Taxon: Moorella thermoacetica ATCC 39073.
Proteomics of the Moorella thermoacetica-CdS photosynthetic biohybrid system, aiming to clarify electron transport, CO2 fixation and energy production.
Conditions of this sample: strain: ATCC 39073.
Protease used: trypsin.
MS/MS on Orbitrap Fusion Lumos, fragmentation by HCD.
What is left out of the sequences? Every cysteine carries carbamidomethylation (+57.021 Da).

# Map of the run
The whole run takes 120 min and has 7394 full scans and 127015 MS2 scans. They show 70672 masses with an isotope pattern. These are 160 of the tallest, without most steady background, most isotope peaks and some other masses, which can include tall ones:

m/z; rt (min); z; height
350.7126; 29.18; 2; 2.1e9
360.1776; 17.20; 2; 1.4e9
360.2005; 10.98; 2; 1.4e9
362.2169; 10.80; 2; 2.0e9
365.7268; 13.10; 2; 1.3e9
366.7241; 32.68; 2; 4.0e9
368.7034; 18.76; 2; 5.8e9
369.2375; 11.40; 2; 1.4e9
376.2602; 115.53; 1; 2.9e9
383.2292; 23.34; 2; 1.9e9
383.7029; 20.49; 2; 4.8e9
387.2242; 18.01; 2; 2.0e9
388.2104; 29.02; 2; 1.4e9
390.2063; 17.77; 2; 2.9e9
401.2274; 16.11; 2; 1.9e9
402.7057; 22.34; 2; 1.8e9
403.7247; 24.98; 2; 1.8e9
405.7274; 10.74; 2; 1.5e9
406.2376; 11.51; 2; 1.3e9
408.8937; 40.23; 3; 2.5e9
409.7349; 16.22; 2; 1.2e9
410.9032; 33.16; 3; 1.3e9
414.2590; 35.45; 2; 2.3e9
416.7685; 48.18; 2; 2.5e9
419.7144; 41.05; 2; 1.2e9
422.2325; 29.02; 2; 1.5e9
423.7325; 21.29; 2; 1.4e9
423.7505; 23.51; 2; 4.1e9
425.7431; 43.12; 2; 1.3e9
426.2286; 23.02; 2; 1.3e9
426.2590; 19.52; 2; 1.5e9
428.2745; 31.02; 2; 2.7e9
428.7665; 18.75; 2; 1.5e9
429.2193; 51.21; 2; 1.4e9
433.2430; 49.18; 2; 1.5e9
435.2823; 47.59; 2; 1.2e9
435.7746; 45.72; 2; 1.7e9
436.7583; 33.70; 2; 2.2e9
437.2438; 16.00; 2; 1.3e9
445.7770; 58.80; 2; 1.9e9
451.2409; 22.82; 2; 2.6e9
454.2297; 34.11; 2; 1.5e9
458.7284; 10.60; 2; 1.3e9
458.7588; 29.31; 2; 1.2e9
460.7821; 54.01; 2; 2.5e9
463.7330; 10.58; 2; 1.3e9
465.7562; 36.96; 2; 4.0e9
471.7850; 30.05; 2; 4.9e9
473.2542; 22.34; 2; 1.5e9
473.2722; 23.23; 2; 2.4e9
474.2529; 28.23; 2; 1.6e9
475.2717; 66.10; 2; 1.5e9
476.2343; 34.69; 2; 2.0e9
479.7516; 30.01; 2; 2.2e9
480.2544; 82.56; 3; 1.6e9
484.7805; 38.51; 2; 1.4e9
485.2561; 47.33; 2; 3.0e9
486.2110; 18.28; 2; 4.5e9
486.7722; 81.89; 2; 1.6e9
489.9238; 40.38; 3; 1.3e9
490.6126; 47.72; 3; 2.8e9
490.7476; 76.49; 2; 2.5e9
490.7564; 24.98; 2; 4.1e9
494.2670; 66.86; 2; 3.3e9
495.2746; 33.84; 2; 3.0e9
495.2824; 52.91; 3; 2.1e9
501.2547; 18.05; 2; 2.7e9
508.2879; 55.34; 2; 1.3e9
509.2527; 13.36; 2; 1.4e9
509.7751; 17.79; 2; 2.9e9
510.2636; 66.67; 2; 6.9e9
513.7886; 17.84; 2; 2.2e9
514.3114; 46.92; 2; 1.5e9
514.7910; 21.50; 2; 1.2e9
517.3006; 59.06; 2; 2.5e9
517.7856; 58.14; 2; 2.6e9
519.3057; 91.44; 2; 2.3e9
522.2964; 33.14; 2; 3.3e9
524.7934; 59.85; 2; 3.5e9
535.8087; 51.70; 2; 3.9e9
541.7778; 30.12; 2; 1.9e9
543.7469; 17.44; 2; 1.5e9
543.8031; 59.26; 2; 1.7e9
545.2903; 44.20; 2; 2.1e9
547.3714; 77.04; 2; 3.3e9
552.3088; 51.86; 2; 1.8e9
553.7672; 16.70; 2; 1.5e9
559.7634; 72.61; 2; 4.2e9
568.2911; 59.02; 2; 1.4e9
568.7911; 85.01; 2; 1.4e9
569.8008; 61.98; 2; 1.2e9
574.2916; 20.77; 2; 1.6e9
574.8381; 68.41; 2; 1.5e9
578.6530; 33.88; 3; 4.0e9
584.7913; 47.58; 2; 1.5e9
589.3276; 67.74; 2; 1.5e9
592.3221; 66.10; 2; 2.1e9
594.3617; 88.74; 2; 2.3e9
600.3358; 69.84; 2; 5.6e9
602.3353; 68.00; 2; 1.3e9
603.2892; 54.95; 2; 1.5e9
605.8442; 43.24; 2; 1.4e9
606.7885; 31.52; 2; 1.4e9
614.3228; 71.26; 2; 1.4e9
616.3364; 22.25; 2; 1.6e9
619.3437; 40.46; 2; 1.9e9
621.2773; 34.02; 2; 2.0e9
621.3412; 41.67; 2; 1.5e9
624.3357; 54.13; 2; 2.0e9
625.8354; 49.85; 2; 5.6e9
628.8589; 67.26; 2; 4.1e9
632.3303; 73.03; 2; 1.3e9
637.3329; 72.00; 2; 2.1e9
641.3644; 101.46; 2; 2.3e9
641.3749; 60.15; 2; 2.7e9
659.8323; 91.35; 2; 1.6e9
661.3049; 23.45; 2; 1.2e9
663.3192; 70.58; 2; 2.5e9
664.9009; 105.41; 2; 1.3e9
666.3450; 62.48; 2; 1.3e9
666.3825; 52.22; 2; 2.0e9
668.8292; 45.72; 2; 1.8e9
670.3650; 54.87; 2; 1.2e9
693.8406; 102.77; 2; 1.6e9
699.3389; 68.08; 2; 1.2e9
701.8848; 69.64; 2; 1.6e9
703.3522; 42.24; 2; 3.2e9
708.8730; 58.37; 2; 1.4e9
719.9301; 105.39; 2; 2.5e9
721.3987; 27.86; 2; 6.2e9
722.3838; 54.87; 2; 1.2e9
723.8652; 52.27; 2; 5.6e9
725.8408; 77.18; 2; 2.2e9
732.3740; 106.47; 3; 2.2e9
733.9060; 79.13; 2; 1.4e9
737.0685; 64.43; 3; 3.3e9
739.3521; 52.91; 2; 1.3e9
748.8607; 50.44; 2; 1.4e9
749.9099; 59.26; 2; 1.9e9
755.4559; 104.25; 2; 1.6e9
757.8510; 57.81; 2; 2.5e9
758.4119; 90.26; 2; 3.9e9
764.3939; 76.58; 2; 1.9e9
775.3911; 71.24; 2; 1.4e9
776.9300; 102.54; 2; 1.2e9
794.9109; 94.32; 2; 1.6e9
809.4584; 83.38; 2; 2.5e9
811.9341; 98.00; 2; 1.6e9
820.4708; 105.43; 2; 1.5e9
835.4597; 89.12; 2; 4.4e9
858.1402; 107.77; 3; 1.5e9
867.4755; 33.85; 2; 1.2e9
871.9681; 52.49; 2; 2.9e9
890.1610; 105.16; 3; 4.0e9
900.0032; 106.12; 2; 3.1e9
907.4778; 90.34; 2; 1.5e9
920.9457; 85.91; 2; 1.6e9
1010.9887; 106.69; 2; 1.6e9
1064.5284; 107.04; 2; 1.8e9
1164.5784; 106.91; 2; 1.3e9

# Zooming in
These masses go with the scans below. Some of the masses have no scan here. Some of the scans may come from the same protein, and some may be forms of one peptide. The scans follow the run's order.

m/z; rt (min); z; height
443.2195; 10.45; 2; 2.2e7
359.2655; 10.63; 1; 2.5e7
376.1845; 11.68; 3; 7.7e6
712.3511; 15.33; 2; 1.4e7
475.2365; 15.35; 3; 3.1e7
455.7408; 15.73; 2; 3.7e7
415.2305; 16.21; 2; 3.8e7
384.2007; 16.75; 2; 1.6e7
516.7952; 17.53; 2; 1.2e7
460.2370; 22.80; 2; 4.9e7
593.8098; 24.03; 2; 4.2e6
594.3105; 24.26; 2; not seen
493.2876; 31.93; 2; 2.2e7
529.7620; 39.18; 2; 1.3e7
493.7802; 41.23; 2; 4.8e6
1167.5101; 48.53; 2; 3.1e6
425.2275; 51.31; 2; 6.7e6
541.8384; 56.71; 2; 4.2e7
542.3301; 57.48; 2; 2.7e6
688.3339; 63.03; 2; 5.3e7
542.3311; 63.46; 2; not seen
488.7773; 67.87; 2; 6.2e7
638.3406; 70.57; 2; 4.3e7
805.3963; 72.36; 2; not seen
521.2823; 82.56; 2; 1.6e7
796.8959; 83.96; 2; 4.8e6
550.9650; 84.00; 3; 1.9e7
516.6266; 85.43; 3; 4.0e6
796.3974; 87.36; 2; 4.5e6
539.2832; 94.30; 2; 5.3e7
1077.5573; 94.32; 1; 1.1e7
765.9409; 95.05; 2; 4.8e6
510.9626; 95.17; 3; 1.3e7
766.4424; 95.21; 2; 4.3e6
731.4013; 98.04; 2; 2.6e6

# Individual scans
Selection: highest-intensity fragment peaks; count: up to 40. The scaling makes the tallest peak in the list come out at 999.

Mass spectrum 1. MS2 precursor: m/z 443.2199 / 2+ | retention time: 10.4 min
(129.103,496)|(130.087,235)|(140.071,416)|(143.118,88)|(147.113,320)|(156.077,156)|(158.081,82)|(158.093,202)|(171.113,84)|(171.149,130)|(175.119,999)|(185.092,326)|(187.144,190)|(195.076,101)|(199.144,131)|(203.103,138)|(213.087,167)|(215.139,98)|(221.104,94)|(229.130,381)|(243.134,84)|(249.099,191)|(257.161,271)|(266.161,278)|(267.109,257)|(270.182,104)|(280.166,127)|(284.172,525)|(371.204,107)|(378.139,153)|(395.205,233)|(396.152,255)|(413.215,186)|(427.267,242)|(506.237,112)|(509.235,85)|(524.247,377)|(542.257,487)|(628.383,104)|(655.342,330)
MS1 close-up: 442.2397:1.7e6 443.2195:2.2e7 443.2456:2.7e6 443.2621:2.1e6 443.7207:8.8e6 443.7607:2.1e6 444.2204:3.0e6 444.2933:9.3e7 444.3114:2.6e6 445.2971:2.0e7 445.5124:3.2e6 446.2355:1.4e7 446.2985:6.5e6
Potential peptides:
1) ETLEEHK (95%)
Explained peaks: 129.103 -> y1-H2O+; 130.087 -> y1-NH3+; 147.113 -> y1+; 203.103 -> a2+; 213.087 -> b2-H2O+; 266.161 -> y2-H2O+; 284.172 -> y2+; 378.139 -> internal-EEH-H2O; 395.205 -> y3-H2O+; 396.152 -> internal-EEH; 413.215 -> y3+; 509.235 -> internal-LEEH; 524.247 -> y4-H2O+; 542.257 -> y4+; 655.342 -> y5+

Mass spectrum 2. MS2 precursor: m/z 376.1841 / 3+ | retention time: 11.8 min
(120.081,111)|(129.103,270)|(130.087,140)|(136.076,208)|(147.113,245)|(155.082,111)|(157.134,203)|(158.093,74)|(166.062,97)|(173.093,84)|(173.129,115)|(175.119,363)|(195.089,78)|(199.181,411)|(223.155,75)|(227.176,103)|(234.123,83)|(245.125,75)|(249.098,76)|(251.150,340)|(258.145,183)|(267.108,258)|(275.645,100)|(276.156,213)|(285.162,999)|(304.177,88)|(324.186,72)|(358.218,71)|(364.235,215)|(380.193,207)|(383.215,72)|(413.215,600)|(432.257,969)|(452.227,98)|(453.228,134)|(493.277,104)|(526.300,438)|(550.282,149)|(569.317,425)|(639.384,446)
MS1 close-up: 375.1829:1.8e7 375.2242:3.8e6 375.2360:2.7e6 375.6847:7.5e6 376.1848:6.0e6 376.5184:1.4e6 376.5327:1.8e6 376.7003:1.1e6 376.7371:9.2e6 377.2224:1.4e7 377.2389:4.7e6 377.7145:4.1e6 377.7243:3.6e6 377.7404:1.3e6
Potential peptides:
1) NYLDTHHAR (45%)
Explained peaks: 136.076 -> imm Y; 158.093 -> y1-NH3+; 175.119 -> y1+; 383.215 -> y3+

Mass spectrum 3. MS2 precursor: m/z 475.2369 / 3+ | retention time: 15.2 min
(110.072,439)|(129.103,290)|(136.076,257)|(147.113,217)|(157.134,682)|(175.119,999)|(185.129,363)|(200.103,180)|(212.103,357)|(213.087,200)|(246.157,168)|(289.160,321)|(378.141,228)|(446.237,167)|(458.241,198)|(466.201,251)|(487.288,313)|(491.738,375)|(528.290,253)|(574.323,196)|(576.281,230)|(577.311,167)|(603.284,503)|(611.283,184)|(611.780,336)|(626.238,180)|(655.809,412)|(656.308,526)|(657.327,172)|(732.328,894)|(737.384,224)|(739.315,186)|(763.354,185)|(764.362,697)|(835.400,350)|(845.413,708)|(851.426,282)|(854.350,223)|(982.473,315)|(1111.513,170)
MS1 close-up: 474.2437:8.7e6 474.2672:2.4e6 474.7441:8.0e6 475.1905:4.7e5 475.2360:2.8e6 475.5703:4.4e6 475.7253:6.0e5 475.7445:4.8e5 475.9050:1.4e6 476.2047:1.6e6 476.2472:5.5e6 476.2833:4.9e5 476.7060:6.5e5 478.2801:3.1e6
Potential peptides:
1) IAQEHIENAENR (99%)
Explained peaks: 110.072 -> imm H; 157.134 -> a2+; 175.119 -> y1+; 185.129 -> b2+; 200.103 -> internal-AQ; 289.160 -> y2+; 466.201 -> internal-AQEH; 491.738 -> y8++; 603.284 -> y5+; 611.283 -> y10-H2O++; 611.780 -> y10-NH3++; 655.809 -> y11++; 656.308 -> y11++ iso1; 732.328 -> y6+; 845.413 -> y7+; 982.473 -> y8+; 1111.513 -> y9+

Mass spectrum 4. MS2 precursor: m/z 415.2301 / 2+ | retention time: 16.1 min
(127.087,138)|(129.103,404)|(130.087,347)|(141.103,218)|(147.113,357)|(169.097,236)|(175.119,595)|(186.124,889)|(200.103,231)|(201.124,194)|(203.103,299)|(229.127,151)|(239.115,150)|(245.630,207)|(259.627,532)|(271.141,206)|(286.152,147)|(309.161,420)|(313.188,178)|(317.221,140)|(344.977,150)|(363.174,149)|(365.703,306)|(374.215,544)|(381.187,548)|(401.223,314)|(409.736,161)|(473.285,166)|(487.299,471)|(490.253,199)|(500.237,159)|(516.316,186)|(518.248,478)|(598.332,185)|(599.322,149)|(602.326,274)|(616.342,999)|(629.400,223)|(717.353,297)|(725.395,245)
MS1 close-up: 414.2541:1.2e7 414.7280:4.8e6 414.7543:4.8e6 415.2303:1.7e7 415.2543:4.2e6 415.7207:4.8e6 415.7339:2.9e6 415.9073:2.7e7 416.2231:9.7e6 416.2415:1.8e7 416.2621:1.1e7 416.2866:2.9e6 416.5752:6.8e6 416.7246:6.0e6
Potential peptides:
1) NVELAQR (99%)
Explained peaks: 175.119 -> y1+; 186.124 -> a2+; 286.152 -> y2-NH3+; 313.188 -> internal-LAQ; 374.215 -> y3+; 487.299 -> y4+; 598.332 -> y5-H2O+; 599.322 -> y5-NH3+; 616.342 -> y5+
Probable co-eluting peptide: HTAAHVLAQAVK (3+), giving 147.113 -> y1+; 239.115 -> b2+; 317.221 -> y3+; 381.187 -> b4+; 516.316 -> y5+; 518.248 -> b5+; 629.400 -> y6+

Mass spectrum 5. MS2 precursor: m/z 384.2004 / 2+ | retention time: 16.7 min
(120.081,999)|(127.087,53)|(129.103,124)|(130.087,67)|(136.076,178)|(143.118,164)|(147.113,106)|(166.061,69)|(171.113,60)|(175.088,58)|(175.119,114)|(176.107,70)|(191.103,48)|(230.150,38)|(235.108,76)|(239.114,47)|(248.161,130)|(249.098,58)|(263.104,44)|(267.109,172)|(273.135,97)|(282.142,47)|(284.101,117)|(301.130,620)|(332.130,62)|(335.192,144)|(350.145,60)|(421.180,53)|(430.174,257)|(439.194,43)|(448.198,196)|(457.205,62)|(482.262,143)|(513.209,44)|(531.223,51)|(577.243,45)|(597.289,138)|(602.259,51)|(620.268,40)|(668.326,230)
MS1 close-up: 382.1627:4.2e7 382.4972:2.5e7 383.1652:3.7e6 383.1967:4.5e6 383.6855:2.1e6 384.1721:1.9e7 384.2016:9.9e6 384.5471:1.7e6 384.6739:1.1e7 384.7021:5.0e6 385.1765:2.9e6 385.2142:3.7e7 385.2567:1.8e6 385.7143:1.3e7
Potential peptides:
1) VADFSTK (99%)
Explained peaks: 120.081 -> imm F; 129.103 -> y1-H2O+; 130.087 -> y1-NH3+; 143.118 -> a2+; 147.113 -> y1+; 171.113 -> b2+; 230.150 -> y2-H2O+; 235.108 -> internal-FS; 248.161 -> y2+; 263.104 -> internal-DF; 335.192 -> y3+; 482.262 -> y4+; 597.289 -> y5+; 668.326 -> y6+

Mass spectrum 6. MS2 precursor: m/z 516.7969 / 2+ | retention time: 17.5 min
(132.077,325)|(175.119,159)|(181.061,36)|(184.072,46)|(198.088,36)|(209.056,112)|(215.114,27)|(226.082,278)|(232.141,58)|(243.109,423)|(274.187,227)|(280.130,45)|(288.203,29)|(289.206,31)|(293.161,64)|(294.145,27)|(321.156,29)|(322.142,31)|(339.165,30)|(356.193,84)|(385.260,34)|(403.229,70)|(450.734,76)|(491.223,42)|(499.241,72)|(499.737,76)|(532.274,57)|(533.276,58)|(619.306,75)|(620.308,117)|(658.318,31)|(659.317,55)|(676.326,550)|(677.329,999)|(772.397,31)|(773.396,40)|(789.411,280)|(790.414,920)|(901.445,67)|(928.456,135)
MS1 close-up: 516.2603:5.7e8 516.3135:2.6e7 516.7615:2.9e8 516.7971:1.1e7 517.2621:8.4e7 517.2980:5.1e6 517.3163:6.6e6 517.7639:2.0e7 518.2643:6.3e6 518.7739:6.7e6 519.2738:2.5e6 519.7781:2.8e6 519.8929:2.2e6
Potential peptides:
1) LENYKPLR (30%)
Explained peaks: 175.119 -> y1+; 288.203 -> y2+; 339.165 -> b3-H2O+; 385.260 -> y3+
Probable co-eluting peptide: NQLGSEEVR (2+), giving 243.109 -> b2+; 274.187 -> y2+; 356.193 -> b3+; 403.229 -> y3+; 532.274 -> y4+; 619.306 -> y5+; 676.326 -> y6+; 789.411 -> y7+

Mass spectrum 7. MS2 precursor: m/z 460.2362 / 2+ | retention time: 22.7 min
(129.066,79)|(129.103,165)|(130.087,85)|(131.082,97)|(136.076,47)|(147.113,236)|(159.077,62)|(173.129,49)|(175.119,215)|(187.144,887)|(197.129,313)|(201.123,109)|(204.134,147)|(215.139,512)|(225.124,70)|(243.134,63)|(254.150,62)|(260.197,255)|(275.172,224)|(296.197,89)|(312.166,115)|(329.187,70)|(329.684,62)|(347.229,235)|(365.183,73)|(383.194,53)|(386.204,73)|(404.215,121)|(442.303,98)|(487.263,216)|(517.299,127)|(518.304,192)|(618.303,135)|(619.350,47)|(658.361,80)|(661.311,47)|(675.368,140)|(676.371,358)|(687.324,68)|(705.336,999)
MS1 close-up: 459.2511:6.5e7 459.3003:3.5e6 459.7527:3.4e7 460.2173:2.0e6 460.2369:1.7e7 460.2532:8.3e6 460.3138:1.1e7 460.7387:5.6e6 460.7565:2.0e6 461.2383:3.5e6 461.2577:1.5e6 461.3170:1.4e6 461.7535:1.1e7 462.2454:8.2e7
Potential peptides:
1) TISMGTPGR (99%)
Explained peaks: 131.082 -> internal-GT-CO; 159.077 -> internal-GT; 173.129 -> internal-IS-CO; 175.119 -> y1+; 187.144 -> a2+; 197.129 -> b2-H2O+; 201.123 -> internal-IS; 215.139 -> b2+; 312.166 -> y3-NH3+; 487.263 -> y5+; 618.303 -> y6+; 687.324 -> y7-H2O+; 705.336 -> y7+

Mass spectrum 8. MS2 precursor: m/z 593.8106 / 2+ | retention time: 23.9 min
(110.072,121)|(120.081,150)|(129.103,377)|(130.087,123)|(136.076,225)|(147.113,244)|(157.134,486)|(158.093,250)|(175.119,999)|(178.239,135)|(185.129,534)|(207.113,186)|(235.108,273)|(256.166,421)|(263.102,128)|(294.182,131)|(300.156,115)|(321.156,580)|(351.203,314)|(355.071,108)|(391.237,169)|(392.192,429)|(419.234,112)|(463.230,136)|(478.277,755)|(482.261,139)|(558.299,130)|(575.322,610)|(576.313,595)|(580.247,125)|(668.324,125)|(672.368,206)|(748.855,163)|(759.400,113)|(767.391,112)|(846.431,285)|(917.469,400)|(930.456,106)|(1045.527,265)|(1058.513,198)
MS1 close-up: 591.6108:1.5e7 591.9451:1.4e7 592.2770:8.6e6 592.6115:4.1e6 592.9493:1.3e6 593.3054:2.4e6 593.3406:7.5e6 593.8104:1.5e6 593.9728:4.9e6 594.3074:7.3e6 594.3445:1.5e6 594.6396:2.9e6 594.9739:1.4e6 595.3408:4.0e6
Relative to scan 5, this peptide measures about 419.22 Da heavier. Recurring here: that scan's y1+, y4+ and y6+.
Potential peptides:
1) KGAYVADFSTK (90%)
Explained peaks: 120.081 -> imm F; 129.103 -> y1-H2O+; 130.087 -> y1-NH3+; 136.076 -> imm Y; 147.113 -> y1+; 482.261 -> y4+; 668.324 -> y6+; 767.391 -> y7+; 930.456 -> y8+; 1058.513 -> y10+
Probable co-eluting peptide: ALVAGEGHQASSPSEAIR (3+), giving 175.119 -> y1+; 185.129 -> b2+; 672.368 -> y6+; 759.400 -> y7+; 846.431 -> y8+; 917.469 -> y9+; 1045.527 -> y10+

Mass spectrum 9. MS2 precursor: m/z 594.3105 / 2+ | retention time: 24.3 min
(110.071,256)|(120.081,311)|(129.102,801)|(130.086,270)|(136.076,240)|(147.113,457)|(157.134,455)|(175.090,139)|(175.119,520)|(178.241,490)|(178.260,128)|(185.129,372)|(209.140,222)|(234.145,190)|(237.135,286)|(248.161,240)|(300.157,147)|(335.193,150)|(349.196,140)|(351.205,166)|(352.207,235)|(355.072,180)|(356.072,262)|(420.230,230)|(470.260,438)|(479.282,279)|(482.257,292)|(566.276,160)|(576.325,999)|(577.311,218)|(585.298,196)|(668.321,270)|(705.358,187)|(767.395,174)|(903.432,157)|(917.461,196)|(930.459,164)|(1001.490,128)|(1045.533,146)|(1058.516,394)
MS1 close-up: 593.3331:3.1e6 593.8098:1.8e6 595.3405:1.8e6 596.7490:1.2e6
Potential peptides:
1) KGAYVADFSTK isolated at M+1 (99%)
Explained peaks: 120.081 -> imm F; 129.102 -> y1-H2O+; 130.086 -> y1-NH3+; 136.076 -> imm Y; 147.113 -> y1+; 248.161 -> y2+; 335.193 -> y3+; 482.257 -> y4+; 585.298 -> prec-NH3++; 668.321 -> y6+; 705.358 -> b7+; 767.395 -> y7+; 930.459 -> y8+; 1001.490 -> y9+; 1058.516 -> y10+

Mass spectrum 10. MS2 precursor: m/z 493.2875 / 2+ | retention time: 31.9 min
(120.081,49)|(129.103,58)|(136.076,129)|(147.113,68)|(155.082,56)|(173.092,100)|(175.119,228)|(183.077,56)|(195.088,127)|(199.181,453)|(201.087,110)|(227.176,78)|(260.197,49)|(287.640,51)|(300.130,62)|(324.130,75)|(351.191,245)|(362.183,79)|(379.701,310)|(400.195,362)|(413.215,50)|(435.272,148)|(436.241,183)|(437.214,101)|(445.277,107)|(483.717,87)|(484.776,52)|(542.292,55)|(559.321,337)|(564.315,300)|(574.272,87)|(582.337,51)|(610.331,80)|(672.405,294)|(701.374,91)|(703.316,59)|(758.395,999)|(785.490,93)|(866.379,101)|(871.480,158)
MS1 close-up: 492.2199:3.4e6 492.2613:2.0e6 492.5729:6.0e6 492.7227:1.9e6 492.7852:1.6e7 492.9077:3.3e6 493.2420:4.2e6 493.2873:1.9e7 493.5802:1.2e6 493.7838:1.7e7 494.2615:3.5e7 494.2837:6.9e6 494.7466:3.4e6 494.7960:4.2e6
Potential peptides:
1) EAIINGQLK (99%)
Explained peaks: 129.103 -> y1-H2O+; 147.113 -> y1+; 173.092 -> a2+; 183.077 -> b2-H2O+; 201.087 -> b2+; 260.197 -> y2+; 300.130 -> internal-NGQ; 413.215 -> internal-INGQ; 445.277 -> y4+; 484.776 -> prec-NH3++; 542.292 -> y5-NH3+; 559.321 -> y5+; 672.405 -> y6+; 785.490 -> y7+
Probable co-eluting peptide: RENPLYEHFDR (3+), giving 175.119 -> y1+; 400.195 -> b3+; 437.214 -> y3+; 574.272 -> y4+; 610.331 -> b5+; 703.316 -> y5+; 866.379 -> y6+

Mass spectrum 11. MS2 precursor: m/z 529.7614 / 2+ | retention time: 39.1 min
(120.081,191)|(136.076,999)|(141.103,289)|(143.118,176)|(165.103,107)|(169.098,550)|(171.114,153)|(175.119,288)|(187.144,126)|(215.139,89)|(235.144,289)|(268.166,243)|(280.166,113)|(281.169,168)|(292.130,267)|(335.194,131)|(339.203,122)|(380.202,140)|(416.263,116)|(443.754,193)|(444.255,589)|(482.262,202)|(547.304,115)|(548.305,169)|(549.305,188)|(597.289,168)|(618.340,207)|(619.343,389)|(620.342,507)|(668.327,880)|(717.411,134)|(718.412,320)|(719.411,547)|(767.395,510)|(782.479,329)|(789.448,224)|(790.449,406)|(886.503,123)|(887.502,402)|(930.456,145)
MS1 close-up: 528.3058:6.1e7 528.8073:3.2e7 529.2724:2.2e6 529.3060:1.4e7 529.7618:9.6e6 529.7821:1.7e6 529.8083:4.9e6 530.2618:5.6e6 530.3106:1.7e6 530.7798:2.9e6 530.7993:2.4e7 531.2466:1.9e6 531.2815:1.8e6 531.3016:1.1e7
Compared with scan 8, the neutral mass is about 128.10 Da lighter. Recurring here: scan 8's y4+, y6+, y7+ and y8+.
Potential peptides:
1) GAYVADFSTK (99%)
Explained peaks: 120.081 -> imm F; 136.076 -> imm Y; 292.130 -> b3+; 335.194 -> y3+; 482.262 -> y4+; 597.289 -> y5+; 668.327 -> y6+; 767.395 -> y7+; 930.456 -> y8+
Probable co-eluting peptide: VAPAVAMAVAR (2+), giving 171.114 -> b2+; 175.119 -> y1+; 268.166 -> b3+; 339.203 -> b4+; 416.263 -> y4+; 547.304 -> y5+; 618.340 -> y6+; 717.411 -> y7+

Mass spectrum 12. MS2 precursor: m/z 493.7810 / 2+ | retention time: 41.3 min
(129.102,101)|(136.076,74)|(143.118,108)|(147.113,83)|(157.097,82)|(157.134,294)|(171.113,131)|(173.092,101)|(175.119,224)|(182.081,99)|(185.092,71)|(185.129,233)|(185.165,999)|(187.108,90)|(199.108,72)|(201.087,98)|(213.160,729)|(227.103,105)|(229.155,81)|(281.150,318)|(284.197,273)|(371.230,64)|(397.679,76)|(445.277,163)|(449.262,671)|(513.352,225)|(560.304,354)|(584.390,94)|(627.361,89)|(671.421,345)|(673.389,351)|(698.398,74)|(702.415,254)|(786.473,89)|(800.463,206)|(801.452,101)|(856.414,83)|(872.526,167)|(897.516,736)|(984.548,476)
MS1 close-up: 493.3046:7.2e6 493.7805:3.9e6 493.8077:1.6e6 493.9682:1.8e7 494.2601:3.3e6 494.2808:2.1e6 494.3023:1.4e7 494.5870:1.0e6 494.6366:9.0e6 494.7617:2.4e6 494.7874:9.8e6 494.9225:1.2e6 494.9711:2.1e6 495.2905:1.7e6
Against scan 10, the neutral mass is about 0.99 Da heavier. Recurring here: that scan's b2+, y1+ and y4+. Shifted by that mass: that scan's y5+ to 560.304, y6+ to 673.389, y7+ to 786.473.
Potential peptides:
1) EAIIN[+0.9840]GQLK (90%)
Explained peaks: 129.102 -> y1-H2O+; 147.113 -> y1+; 173.092 -> a2+; 201.087 -> b2+; 371.230 -> y3-NH3+; 445.277 -> y4+; 560.304 -> y5+; 673.389 -> y6+; 786.473 -> y7+

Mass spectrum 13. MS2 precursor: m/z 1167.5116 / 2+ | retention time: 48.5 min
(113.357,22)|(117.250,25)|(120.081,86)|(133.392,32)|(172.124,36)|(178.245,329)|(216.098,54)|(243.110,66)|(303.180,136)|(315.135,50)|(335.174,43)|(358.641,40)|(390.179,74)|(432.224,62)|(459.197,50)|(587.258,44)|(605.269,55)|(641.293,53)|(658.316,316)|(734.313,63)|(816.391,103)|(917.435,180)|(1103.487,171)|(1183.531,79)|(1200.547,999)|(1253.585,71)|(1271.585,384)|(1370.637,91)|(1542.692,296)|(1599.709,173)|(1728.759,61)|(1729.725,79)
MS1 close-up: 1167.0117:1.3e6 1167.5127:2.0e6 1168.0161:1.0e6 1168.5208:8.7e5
Potential peptides: unknown

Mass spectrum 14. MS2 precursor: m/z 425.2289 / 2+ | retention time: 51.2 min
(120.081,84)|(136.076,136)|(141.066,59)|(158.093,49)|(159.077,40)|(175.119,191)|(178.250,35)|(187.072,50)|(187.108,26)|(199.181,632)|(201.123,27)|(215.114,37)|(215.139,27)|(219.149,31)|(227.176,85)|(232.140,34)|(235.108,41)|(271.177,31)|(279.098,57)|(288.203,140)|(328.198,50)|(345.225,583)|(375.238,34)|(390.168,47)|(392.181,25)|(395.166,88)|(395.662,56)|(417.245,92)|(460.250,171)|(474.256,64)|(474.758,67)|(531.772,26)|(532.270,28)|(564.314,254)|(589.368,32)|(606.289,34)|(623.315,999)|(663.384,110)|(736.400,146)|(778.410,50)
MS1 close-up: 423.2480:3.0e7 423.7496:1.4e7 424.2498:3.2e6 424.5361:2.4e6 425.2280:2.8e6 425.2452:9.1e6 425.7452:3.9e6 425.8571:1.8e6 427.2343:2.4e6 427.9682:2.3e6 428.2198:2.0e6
Potential peptides:
1) ADVFEIR (99%)
Explained peaks: 120.081 -> imm F; 158.093 -> y1-NH3+; 159.077 -> a2+; 175.119 -> y1+; 187.072 -> b2+; 271.177 -> y2-NH3+; 288.203 -> y2+; 417.245 -> y3+; 564.314 -> y4+; 663.384 -> y5+; 778.410 -> y6+

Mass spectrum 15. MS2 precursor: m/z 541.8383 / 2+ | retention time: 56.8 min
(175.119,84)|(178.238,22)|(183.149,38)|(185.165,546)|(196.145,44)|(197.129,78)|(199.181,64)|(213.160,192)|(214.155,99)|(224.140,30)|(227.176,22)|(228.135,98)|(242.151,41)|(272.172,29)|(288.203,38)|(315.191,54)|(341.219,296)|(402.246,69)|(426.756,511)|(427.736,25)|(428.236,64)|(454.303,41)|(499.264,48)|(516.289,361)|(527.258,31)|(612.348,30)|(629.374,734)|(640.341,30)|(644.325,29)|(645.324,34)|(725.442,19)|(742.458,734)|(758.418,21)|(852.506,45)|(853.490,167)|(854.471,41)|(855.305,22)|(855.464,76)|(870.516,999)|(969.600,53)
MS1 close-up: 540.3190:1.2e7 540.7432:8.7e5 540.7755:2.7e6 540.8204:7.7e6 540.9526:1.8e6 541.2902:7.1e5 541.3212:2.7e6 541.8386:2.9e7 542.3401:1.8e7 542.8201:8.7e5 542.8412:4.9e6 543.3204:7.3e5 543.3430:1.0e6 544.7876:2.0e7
Potential peptides:
1) LVQIINNLR (99%)
Explained peaks: 175.119 -> y1+; 185.165 -> a2+; 199.181 -> internal-II-CO; 213.160 -> b2+; 214.155 -> internal-QI-CO; 227.176 -> internal-II; 228.135 -> internal-VQ; 242.151 -> internal-QI; 288.203 -> y2+; 315.191 -> y5++; 341.219 -> b3+; 402.246 -> y3+; 454.303 -> b4+; 499.264 -> y4-NH3+; 516.289 -> y4+; 612.348 -> y5-NH3+; 629.374 -> y5+; 742.458 -> y6+; 853.490 -> y7-NH3+; 870.516 -> y7+

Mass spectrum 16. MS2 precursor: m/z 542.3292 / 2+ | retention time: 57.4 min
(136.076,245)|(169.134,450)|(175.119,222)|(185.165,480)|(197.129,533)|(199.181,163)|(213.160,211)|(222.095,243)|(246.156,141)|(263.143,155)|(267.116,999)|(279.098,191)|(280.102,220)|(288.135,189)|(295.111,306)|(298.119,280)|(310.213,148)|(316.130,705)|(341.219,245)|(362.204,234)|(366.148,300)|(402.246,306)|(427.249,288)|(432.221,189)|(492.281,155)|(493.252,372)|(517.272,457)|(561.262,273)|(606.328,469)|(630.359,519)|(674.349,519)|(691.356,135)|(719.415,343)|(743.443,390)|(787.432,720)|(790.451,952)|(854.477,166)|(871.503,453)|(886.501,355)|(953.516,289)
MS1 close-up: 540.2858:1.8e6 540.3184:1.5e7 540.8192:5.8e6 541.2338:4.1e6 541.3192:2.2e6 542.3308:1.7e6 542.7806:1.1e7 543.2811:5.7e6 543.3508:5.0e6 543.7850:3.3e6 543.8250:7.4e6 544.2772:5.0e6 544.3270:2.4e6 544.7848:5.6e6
Compared with scan 15, the neutral mass is about 0.98 Da heavier. Recurring here: that scan's b2+, b3+, y1+ and y3+. Moved by the same mass: scan 15's y4+ to 517.272, y5+ to 630.359, y6+ to 743.443, y7+ to 871.503.
Potential peptides:
1) LVQIIN[+0.9840]NLR (95%)
Explained peaks: 175.119 -> y1+; 185.165 -> a2+; 213.160 -> b2+; 341.219 -> b3+; 402.246 -> y3+; 517.272 -> y4+; 630.359 -> y5+; 743.443 -> y6+; 854.477 -> y7-NH3+; 871.503 -> y7+

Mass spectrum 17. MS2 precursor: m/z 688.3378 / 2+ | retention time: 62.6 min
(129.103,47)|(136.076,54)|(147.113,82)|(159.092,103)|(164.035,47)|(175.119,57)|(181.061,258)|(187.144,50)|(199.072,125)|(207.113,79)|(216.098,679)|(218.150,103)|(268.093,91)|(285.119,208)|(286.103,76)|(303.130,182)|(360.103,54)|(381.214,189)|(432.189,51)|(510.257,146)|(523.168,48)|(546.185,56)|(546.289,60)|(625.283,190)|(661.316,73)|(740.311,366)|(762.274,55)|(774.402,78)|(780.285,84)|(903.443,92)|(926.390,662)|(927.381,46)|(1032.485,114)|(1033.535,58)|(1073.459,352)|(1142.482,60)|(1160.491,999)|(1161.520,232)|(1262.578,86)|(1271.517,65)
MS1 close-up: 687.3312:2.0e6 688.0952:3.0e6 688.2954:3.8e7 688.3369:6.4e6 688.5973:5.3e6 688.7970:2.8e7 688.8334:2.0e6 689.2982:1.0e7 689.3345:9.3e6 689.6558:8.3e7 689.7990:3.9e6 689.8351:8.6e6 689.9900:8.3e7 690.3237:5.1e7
Potential peptides:
1) ITEEELDELER (90%)
Explained peaks: 175.119 -> y1+; 187.144 -> a2+; 546.289 -> y4+; 661.316 -> y5+; 774.402 -> y6+; 903.443 -> y7+; 1032.485 -> y8+; 1161.520 -> y9+; 1262.578 -> y10+
Probable co-eluting peptide: SQSFWDDEYAK (2+), giving 147.113 -> y1+; 216.098 -> b2+; 218.150 -> y2+; 303.130 -> b3+; 381.214 -> y3+; 510.257 -> y4+; 625.283 -> y5+; 740.311 -> y6+; 926.390 -> y7+; 1073.459 -> y8+; 1160.491 -> y9+

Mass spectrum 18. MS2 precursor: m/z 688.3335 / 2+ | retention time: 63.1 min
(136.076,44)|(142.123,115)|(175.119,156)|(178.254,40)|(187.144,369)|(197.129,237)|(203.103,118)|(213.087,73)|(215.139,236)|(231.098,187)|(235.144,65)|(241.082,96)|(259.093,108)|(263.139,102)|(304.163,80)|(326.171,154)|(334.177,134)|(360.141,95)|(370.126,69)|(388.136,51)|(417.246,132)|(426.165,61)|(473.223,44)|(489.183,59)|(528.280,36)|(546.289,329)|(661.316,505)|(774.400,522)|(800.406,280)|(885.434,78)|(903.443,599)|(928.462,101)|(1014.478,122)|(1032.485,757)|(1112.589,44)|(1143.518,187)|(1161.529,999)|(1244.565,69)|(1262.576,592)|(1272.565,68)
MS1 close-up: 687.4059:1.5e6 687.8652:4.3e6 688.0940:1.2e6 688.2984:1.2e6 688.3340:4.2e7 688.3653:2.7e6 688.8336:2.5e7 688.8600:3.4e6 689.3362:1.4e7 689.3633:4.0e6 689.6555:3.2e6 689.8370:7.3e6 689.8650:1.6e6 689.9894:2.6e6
The same precursor as scan 17 and at about the same time. Shared peaks include scan 17's y1+, y4+, y5+, y6+, y7+, y8+, y9+ and y10+.
Potential peptides:
1) ITEEELDELER (99%)
Explained peaks: 175.119 -> y1+; 187.144 -> a2+; 197.129 -> b2-H2O+; 203.103 -> internal-TE-CO; 213.087 -> internal-TE-H2O; 215.139 -> b2+; 231.098 -> internal-TE; 241.082 -> internal-EE-H2O; 259.093 -> internal-EE; 304.163 -> y2+; 326.171 -> b3-H2O+; 360.141 -> internal-TEE; 370.126 -> internal-EEE-H2O; 388.136 -> internal-EEE; 417.246 -> y3+; 473.223 -> b4+; 489.183 -> internal-TEEE; 528.280 -> y4-H2O+; 546.289 -> y4+; 661.316 -> y5+; 774.400 -> y6+; 885.434 -> y7-H2O+; 903.443 -> y7+; 1014.478 -> y8-H2O+; 1032.485 -> y8+; 1143.518 -> y9-H2O+; 1161.529 -> y9+; 1244.565 -> y10-H2O+; 1262.576 -> y10+

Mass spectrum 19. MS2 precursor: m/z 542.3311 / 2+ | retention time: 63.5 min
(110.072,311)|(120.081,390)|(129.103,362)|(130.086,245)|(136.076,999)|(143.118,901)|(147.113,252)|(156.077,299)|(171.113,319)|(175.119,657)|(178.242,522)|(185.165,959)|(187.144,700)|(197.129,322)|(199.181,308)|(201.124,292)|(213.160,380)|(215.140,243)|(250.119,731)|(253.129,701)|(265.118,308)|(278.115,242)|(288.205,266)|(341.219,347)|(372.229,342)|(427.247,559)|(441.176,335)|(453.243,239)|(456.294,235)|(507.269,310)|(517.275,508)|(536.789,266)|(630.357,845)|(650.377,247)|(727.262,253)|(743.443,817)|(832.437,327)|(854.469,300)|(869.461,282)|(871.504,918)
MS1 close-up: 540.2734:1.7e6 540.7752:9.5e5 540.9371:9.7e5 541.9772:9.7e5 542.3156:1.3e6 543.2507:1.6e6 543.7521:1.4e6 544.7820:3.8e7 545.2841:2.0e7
Same precursor as scan 16, but 6 min later. A modification may sit on another residue here, which would move the fragments between the two sites. Shared peaks include that scan's b2+, b3+, y1+, y4+, y5+, y6+ and y7+.
Potential peptides:
1) LVQIINN[+0.9840]LR (80%)
2) LVQIIN[+0.9840]NLR (20%)
Explained peaks, taking the likeliest candidate: 175.119 -> y1+; 185.165 -> a2+; 213.160 -> b2+; 288.205 -> y2+; 341.219 -> b3+; 372.229 -> y6++; 517.275 -> y4+; 630.357 -> y5+; 743.443 -> y6+; 854.469 -> y7-NH3+; 871.504 -> y7+

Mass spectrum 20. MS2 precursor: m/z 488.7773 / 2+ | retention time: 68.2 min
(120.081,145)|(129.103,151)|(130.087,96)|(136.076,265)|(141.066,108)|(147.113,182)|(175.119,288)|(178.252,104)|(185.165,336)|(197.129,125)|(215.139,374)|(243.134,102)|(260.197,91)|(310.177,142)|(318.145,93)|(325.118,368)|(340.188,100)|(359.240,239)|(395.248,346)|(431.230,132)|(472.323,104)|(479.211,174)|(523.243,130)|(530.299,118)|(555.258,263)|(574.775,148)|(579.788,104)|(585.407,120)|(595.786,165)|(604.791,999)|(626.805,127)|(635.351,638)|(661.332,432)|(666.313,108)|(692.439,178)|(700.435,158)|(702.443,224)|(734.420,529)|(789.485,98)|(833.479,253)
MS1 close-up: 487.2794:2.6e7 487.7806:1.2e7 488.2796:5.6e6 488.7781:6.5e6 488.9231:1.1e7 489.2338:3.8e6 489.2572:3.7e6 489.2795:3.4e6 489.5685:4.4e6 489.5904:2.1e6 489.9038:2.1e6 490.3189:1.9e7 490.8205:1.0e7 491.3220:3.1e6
Potential peptides:
1) EIVFEALR (50%)
Explained peaks: 120.081 -> imm F; 175.119 -> y1+; 215.139 -> a2+; 243.134 -> b2+; 359.240 -> y3+; 635.351 -> y5+; 734.420 -> y6+

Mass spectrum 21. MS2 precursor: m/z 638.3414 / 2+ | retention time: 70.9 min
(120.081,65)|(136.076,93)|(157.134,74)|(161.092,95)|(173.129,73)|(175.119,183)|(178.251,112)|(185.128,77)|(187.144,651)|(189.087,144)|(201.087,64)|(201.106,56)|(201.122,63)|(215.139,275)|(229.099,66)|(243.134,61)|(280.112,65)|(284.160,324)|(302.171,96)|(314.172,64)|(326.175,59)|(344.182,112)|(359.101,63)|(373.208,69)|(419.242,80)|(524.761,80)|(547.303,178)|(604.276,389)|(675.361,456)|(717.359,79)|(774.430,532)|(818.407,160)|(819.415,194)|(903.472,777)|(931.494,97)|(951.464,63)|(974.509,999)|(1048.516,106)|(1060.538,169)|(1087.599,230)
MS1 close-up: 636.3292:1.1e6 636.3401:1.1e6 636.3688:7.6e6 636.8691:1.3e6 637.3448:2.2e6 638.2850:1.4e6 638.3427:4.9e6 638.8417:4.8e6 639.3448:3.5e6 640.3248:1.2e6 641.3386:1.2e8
Potential peptides:
1) STLANMVAAELR (90%)
Explained peaks: 161.092 -> a2+; 175.119 -> y1+; 189.087 -> b2+; 284.160 -> b3-H2O+; 302.171 -> b3+; 314.172 -> internal-AEL; 373.208 -> b4+; 717.359 -> b7+; 903.472 -> y8+; 974.509 -> y9+; 1087.599 -> y10+

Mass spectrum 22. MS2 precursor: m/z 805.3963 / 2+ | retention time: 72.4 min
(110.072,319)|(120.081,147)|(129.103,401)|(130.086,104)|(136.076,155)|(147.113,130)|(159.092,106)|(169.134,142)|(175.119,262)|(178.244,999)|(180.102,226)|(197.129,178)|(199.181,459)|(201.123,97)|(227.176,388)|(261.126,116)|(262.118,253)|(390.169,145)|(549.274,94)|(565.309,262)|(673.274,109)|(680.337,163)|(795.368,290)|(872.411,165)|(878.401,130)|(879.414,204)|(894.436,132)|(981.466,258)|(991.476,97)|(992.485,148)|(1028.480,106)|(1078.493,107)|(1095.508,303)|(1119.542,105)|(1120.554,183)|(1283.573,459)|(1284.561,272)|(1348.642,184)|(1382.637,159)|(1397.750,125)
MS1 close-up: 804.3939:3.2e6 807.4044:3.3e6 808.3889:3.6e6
Potential peptides:
1) LM[+15.9949]EVQLAEEMGVSR isolated at M+2 (90%)
Explained peaks: 175.119 -> y1+; 197.129 -> b2-CH4SO+; 261.126 -> b2+; 390.169 -> b3+; 549.274 -> y5+; 878.401 -> y8+; 991.476 -> y9+; 992.485 -> y9+ iso1; 1119.542 -> y10+; 1120.554 -> y10+ iso1

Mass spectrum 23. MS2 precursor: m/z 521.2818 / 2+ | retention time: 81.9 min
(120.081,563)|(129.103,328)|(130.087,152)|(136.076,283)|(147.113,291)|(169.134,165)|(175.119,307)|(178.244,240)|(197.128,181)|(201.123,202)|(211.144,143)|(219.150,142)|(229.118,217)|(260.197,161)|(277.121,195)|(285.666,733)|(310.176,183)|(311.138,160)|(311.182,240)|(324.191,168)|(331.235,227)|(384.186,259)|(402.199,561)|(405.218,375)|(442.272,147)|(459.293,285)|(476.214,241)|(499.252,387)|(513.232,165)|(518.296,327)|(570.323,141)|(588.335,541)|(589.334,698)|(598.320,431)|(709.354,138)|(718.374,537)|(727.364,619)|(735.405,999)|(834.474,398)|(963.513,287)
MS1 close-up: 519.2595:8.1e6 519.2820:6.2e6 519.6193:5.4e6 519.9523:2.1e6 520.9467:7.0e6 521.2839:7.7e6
Potential peptides:
1) [-17.0265]-QLVEAITER (99%)
Explained peaks: 175.119 -> y1+; 197.128 -> a2+; 324.191 -> b3+; 518.296 -> y4+; 589.334 -> y5+; 718.374 -> y6+
Probable co-eluting peptide: TGKDPVEVFEQALK (3+), giving 147.113 -> y1+; 260.197 -> y2+; 331.235 -> y3+; 402.199 -> b4+; 459.293 -> y4+; 499.252 -> b5+; 588.335 -> y5+; 598.320 -> b6+; 727.364 -> b7+; 735.405 -> y6+; 834.474 -> y7+; 963.513 -> y8+

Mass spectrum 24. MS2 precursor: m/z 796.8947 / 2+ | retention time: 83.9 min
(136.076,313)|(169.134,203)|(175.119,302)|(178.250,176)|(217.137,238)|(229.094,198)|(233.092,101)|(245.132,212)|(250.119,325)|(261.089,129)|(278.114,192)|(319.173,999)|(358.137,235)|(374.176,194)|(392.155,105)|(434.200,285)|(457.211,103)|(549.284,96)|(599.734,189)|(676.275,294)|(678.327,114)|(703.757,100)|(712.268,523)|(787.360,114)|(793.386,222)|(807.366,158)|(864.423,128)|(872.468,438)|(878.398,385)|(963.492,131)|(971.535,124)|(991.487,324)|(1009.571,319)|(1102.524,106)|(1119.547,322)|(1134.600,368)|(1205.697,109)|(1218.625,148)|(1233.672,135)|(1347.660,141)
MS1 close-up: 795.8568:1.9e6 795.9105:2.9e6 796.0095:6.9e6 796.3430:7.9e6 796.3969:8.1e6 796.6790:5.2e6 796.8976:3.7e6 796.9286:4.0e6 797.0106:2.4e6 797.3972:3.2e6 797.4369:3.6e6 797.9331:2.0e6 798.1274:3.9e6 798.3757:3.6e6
Potential peptides:
1) LMEVQLAEEMGVSR isolated at M+1 (98%)
Explained peaks: 175.119 -> y1+; 217.137 -> a2+; 245.132 -> b2+; 374.176 -> b3+; 549.284 -> y5+; 678.327 -> y6+; 807.366 -> y7+; 878.398 -> y8+; 991.487 -> y9+; 1102.524 -> y10-NH3+; 1119.547 -> y10+; 1218.625 -> y11+; 1347.660 -> y12+

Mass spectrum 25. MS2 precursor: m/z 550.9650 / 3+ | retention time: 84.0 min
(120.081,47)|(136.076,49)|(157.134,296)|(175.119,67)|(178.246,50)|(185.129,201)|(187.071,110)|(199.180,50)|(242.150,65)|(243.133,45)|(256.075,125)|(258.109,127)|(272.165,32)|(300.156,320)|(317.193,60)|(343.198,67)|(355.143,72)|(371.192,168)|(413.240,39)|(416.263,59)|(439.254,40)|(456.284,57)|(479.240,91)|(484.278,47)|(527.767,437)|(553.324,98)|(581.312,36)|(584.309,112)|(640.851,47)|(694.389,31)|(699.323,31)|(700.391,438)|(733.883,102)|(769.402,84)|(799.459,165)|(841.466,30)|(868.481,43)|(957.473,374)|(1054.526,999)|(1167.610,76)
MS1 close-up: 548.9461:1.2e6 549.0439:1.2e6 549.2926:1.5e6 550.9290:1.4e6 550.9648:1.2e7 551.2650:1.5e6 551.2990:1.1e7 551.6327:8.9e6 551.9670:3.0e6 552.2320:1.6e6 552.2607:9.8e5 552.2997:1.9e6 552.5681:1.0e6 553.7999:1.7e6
Potential peptides: no peptide assigned

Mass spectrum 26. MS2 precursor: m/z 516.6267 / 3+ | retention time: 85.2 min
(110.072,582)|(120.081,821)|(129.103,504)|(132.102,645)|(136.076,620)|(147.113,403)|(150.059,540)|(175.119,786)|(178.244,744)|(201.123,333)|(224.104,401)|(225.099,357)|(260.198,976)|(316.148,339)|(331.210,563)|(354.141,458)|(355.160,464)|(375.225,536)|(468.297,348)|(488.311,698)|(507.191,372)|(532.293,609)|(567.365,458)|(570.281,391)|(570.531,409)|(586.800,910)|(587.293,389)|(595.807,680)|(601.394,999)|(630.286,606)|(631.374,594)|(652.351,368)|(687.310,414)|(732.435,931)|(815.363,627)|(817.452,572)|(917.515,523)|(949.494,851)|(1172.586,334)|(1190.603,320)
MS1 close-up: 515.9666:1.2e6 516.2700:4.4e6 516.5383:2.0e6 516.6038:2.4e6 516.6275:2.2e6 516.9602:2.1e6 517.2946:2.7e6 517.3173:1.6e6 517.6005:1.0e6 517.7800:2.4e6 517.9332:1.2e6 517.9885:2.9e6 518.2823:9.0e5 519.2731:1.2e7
Potential peptides:
1) KLELEGFVVM[+15.9949]IPR isolated at M+1 (50%)
2) LFQSRGQELEVIK isolated at M+1 (15%)
Explained peaks, taking the likeliest candidate: 120.081 -> imm F; 175.119 -> y1+; 468.297 -> y4-CH4SO+; 532.293 -> y4+; 567.365 -> y5-CH4SO+; 817.452 -> b7+

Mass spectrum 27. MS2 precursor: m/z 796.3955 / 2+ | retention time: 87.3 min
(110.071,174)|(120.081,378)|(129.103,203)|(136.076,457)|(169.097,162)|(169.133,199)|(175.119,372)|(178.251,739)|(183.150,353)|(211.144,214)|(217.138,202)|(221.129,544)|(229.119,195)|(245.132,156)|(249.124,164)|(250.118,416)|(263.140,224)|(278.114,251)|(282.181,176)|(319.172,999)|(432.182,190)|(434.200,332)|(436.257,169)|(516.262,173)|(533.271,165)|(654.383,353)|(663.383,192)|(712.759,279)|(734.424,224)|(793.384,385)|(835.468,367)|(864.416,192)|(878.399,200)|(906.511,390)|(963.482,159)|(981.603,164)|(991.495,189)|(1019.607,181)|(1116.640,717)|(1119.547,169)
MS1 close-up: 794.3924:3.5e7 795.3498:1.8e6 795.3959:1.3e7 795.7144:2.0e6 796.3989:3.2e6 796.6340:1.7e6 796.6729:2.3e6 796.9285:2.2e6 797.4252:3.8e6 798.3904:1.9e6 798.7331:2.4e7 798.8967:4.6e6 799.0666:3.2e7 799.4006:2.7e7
Potential peptides:
1) LMEVQLAEEMGVSR (90%)
Explained peaks: 175.119 -> y1+; 217.138 -> a2+; 245.132 -> b2+; 878.399 -> y8+; 991.495 -> y9+; 1119.547 -> y10+

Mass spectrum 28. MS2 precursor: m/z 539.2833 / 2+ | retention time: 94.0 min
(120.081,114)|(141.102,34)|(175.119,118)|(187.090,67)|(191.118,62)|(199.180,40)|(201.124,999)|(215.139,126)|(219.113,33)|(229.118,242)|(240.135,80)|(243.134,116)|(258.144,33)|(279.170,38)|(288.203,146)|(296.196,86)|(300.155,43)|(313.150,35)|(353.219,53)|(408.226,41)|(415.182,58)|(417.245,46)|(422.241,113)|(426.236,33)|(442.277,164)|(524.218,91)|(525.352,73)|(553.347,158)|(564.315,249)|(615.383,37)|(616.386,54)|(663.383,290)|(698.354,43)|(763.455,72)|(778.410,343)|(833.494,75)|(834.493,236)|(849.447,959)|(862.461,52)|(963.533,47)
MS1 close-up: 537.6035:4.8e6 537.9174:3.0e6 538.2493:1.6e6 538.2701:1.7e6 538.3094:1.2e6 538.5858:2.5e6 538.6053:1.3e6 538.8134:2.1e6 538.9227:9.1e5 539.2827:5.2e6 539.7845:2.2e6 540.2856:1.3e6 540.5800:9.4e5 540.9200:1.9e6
Relative to scan 14, the neutral mass is about 228.11 Da heavier. Shared peaks include scan 14's y1+, y2+, y3+, y4+, y5+ and y6+. Moved by the same mass: that scan's b2+ to 415.182 (b4+ here).
Potential peptides:
1) DIADVFEIR (99%)
Explained peaks: 120.081 -> imm F; 175.119 -> y1+; 201.124 -> a2+; 215.139 -> internal-EI-CO; 229.118 -> b2+; 243.134 -> internal-EI; 288.203 -> y2+; 300.155 -> b3+; 415.182 -> b4+; 417.245 -> y3+; 564.315 -> y4+; 663.383 -> y5+; 778.410 -> y6+; 849.447 -> y7+

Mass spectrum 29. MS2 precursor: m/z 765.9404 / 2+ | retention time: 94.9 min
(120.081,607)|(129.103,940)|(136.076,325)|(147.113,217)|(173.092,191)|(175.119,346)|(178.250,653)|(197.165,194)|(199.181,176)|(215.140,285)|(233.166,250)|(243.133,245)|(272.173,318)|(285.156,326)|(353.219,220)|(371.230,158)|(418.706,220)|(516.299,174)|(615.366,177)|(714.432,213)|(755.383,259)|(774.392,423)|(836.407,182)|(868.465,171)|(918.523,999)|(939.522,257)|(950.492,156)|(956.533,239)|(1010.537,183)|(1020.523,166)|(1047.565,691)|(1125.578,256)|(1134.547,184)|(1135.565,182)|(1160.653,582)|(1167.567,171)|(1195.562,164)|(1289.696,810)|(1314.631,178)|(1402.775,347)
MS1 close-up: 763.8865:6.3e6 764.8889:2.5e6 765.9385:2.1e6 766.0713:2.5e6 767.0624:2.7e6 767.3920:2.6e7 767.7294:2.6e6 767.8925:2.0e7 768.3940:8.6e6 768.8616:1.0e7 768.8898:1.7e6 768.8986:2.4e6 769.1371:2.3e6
Potential peptides:
1) KLELEGFVVMIPR (99%)
Explained peaks: 120.081 -> imm F; 175.119 -> y1+; 215.140 -> internal-LE-CO; 243.133 -> internal-LE; 272.173 -> y2+; 353.219 -> b3-H2O+; 371.230 -> b3+; 516.299 -> y4+; 615.366 -> y5+; 714.432 -> y6+; 918.523 -> y8+; 1047.565 -> y9+; 1160.653 -> y10+; 1289.696 -> y11+; 1402.775 -> y12+

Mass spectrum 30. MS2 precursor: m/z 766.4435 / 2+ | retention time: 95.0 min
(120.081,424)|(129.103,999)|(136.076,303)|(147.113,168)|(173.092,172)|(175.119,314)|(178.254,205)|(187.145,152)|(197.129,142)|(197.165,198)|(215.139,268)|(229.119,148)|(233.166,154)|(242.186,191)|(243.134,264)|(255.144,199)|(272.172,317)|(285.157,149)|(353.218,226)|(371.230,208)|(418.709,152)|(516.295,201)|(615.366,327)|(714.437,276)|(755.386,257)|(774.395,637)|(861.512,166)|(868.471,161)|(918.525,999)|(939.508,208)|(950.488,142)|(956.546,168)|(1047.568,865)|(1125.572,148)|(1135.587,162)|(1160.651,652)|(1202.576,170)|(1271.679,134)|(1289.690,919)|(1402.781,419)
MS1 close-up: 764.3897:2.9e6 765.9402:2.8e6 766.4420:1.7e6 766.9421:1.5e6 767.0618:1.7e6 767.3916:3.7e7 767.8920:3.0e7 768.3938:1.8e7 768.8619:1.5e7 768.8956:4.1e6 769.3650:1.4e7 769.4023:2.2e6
Potential peptides:
1) KLELEGFVVMIPR isolated at M+1 (99%)
Explained peaks: 120.081 -> imm F; 175.119 -> y1+; 215.139 -> internal-LE-CO; 242.186 -> b2+; 243.134 -> internal-LE; 255.144 -> y2-NH3+; 272.172 -> y2+; 353.218 -> b3-H2O+; 371.230 -> b3+; 516.295 -> y4+; 615.366 -> y5+; 714.437 -> y6+; 918.525 -> y8+; 1047.568 -> y9+; 1160.651 -> y10+; 1271.679 -> y11-H2O+; 1289.690 -> y11+; 1402.781 -> y12+

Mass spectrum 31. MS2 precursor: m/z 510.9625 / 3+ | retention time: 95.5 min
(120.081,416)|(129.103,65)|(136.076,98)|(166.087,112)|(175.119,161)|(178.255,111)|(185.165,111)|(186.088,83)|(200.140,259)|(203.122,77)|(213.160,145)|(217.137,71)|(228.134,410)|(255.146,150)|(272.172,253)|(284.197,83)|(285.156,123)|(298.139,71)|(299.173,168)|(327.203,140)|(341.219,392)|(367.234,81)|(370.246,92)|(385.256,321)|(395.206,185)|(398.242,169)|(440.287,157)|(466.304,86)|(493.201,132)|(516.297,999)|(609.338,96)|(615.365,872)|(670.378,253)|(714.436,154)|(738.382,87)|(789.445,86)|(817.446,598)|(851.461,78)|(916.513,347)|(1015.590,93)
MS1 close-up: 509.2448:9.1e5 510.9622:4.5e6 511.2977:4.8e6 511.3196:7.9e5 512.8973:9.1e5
The same neutral mass as scan 29, in a different charge state. Recurring here: that scan's y1+, y2+, y4+, y5+ and y6+.
Potential peptides:
1) KLELEGFVVMIPR (99%)
Explained peaks: 120.081 -> imm F; 175.119 -> y1+; 255.146 -> y2-NH3+; 272.172 -> y2+; 385.256 -> y3+; 466.304 -> b4-H2O+; 516.297 -> y4+; 615.365 -> y5+; 670.378 -> b6+; 714.436 -> y6+; 817.446 -> b7+; 916.513 -> b8+; 1015.590 -> b9+
Probable co-eluting peptide: GILESIFSR (2+), giving 284.197 -> b3+; 609.338 -> y5+; 738.382 -> y6+; 851.461 -> y7+

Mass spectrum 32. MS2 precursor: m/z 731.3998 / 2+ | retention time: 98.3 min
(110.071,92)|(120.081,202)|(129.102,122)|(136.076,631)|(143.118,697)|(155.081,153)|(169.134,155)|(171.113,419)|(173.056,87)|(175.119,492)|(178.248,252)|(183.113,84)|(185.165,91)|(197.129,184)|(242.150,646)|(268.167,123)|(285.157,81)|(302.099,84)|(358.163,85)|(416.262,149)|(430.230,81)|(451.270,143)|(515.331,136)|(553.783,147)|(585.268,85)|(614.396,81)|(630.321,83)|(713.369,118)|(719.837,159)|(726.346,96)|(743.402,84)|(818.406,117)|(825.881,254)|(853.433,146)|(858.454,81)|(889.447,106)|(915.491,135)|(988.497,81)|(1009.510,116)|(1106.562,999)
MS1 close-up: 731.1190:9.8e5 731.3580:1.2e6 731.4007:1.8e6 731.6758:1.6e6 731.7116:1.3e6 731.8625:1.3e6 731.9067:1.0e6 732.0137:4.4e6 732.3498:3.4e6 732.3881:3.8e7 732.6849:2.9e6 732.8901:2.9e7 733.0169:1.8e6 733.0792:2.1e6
Potential peptides:
1) AVALPGVTWDYLR isolated at M+1 (99%)
Explained peaks: 136.076 -> imm Y; 143.118 -> a2+; 155.081 -> internal-PG; 171.113 -> b2+; 175.119 -> y1+; 242.150 -> b3+; 268.167 -> internal-LPG; 451.270 -> y3+; 553.783 -> y9++; 1009.510 -> y8+; 1106.562 -> y9+

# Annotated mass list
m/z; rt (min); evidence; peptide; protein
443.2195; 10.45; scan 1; ETLEEHK; Transcriptional regulator, GntR family (Q2RMC7)
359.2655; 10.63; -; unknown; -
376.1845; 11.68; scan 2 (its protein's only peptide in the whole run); NYLDTHHAR (only a guess); site-specific DNA-methyltransferase (adenine-specific) (Q2RGB1), if the peptide is right (rests on one peptide)
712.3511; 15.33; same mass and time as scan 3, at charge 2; IAQEHIENAENR; Transcriptional regulator, GntR family (Q2RMC7)
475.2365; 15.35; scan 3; IAQEHIENAENR; Transcriptional regulator, GntR family (Q2RMC7)
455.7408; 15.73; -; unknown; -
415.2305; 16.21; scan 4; NVELAQR; Transcriptional regulator, GntR family (Q2RMC7)
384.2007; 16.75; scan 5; VADFSTK; Transcriptional regulator, GntR family (Q2RMC7)
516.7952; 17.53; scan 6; LENYKPLR (only a guess); Transcriptional regulator, GntR family (Q2RMC7), if the peptide is right
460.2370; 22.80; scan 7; TISMGTPGR; Transcriptional regulator, GntR family (Q2RMC7)
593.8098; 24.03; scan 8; KGAYVADFSTK; Transcriptional regulator, GntR family (Q2RMC7)
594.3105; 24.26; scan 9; KGAYVADFSTK isolated at M+1; Transcriptional regulator, GntR family (Q2RMC7)
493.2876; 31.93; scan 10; EAIINGQLK; Transcriptional regulator, GntR family (Q2RMC7)
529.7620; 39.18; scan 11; GAYVADFSTK; Transcriptional regulator, GntR family (Q2RMC7)
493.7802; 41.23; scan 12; EAIIN[+0.9840]GQLK; Transcriptional regulator, GntR family (Q2RMC7)
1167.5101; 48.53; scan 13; unknown; -
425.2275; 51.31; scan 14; ADVFEIR; Transcriptional regulator, GntR family (Q2RMC7)
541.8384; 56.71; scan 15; LVQIINNLR; Transcriptional regulator, GntR family (Q2RMC7)
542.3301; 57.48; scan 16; LVQIIN[+0.9840]NLR; Transcriptional regulator, GntR family (Q2RMC7)
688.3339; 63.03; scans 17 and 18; ITEEELDELER; Transcriptional regulator, GntR family (Q2RMC7)
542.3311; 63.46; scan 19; LVQIINN[+0.9840]LR (site uncertain); Transcriptional regulator, GntR family (Q2RMC7)
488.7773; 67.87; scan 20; EIVFEALR (uncertain); Transcriptional regulator, GntR family (Q2RMC7), if the peptide is right
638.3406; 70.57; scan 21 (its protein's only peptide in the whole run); STLANMVAAELR; cysC (rests on one peptide)
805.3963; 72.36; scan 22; LM[+15.9949]EVQLAEEMGVSR isolated at M+2; Transcriptional regulator, GntR family (Q2RMC7)
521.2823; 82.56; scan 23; [-17.0265]-QLVEAITER; Transcriptional regulator, GntR family (Q2RMC7)
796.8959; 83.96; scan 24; LMEVQLAEEMGVSR isolated at M+1; Transcriptional regulator, GntR family (Q2RMC7)
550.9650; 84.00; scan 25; unknown; -
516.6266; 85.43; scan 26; KLELEGFVVM[+15.9949]IPR isolated at M+1 (uncertain); Transcriptional regulator, GntR family (Q2RMC7), if the peptide is right
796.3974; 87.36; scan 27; LMEVQLAEEMGVSR; Transcriptional regulator, GntR family (Q2RMC7)
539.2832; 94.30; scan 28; DIADVFEIR; Transcriptional regulator, GntR family (Q2RMC7)
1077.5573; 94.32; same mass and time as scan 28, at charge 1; DIADVFEIR; Transcriptional regulator, GntR family (Q2RMC7)
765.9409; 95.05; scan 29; KLELEGFVVMIPR; Transcriptional regulator, GntR family (Q2RMC7)
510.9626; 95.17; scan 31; KLELEGFVVMIPR; Transcriptional regulator, GntR family (Q2RMC7)
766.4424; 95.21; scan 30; KLELEGFVVMIPR isolated at M+1; Transcriptional regulator, GntR family (Q2RMC7)
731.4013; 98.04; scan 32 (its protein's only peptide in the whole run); AVALPGVTWDYLR isolated at M+1; site-specific DNA-methyltransferase (adenine-specific) (Q2RGB1) (rests on one peptide)

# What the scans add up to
- Scans 1, 3, 4, 5, 7, 8, 9, 10, 11, 12, 14, 15, 16, 17, 18, 19, 22, 23, 24, 27, 28, 29, 30 and 31: 15 peptides of Transcriptional regulator, GntR family (Moth_0073, Q2RMC7). These scans cover residues 25-33, 38-51, 60-92, 107-117, 154-162, 170-178 and 181-215 of its 232 residues. Scans 6, 20 and 26 may belong here too.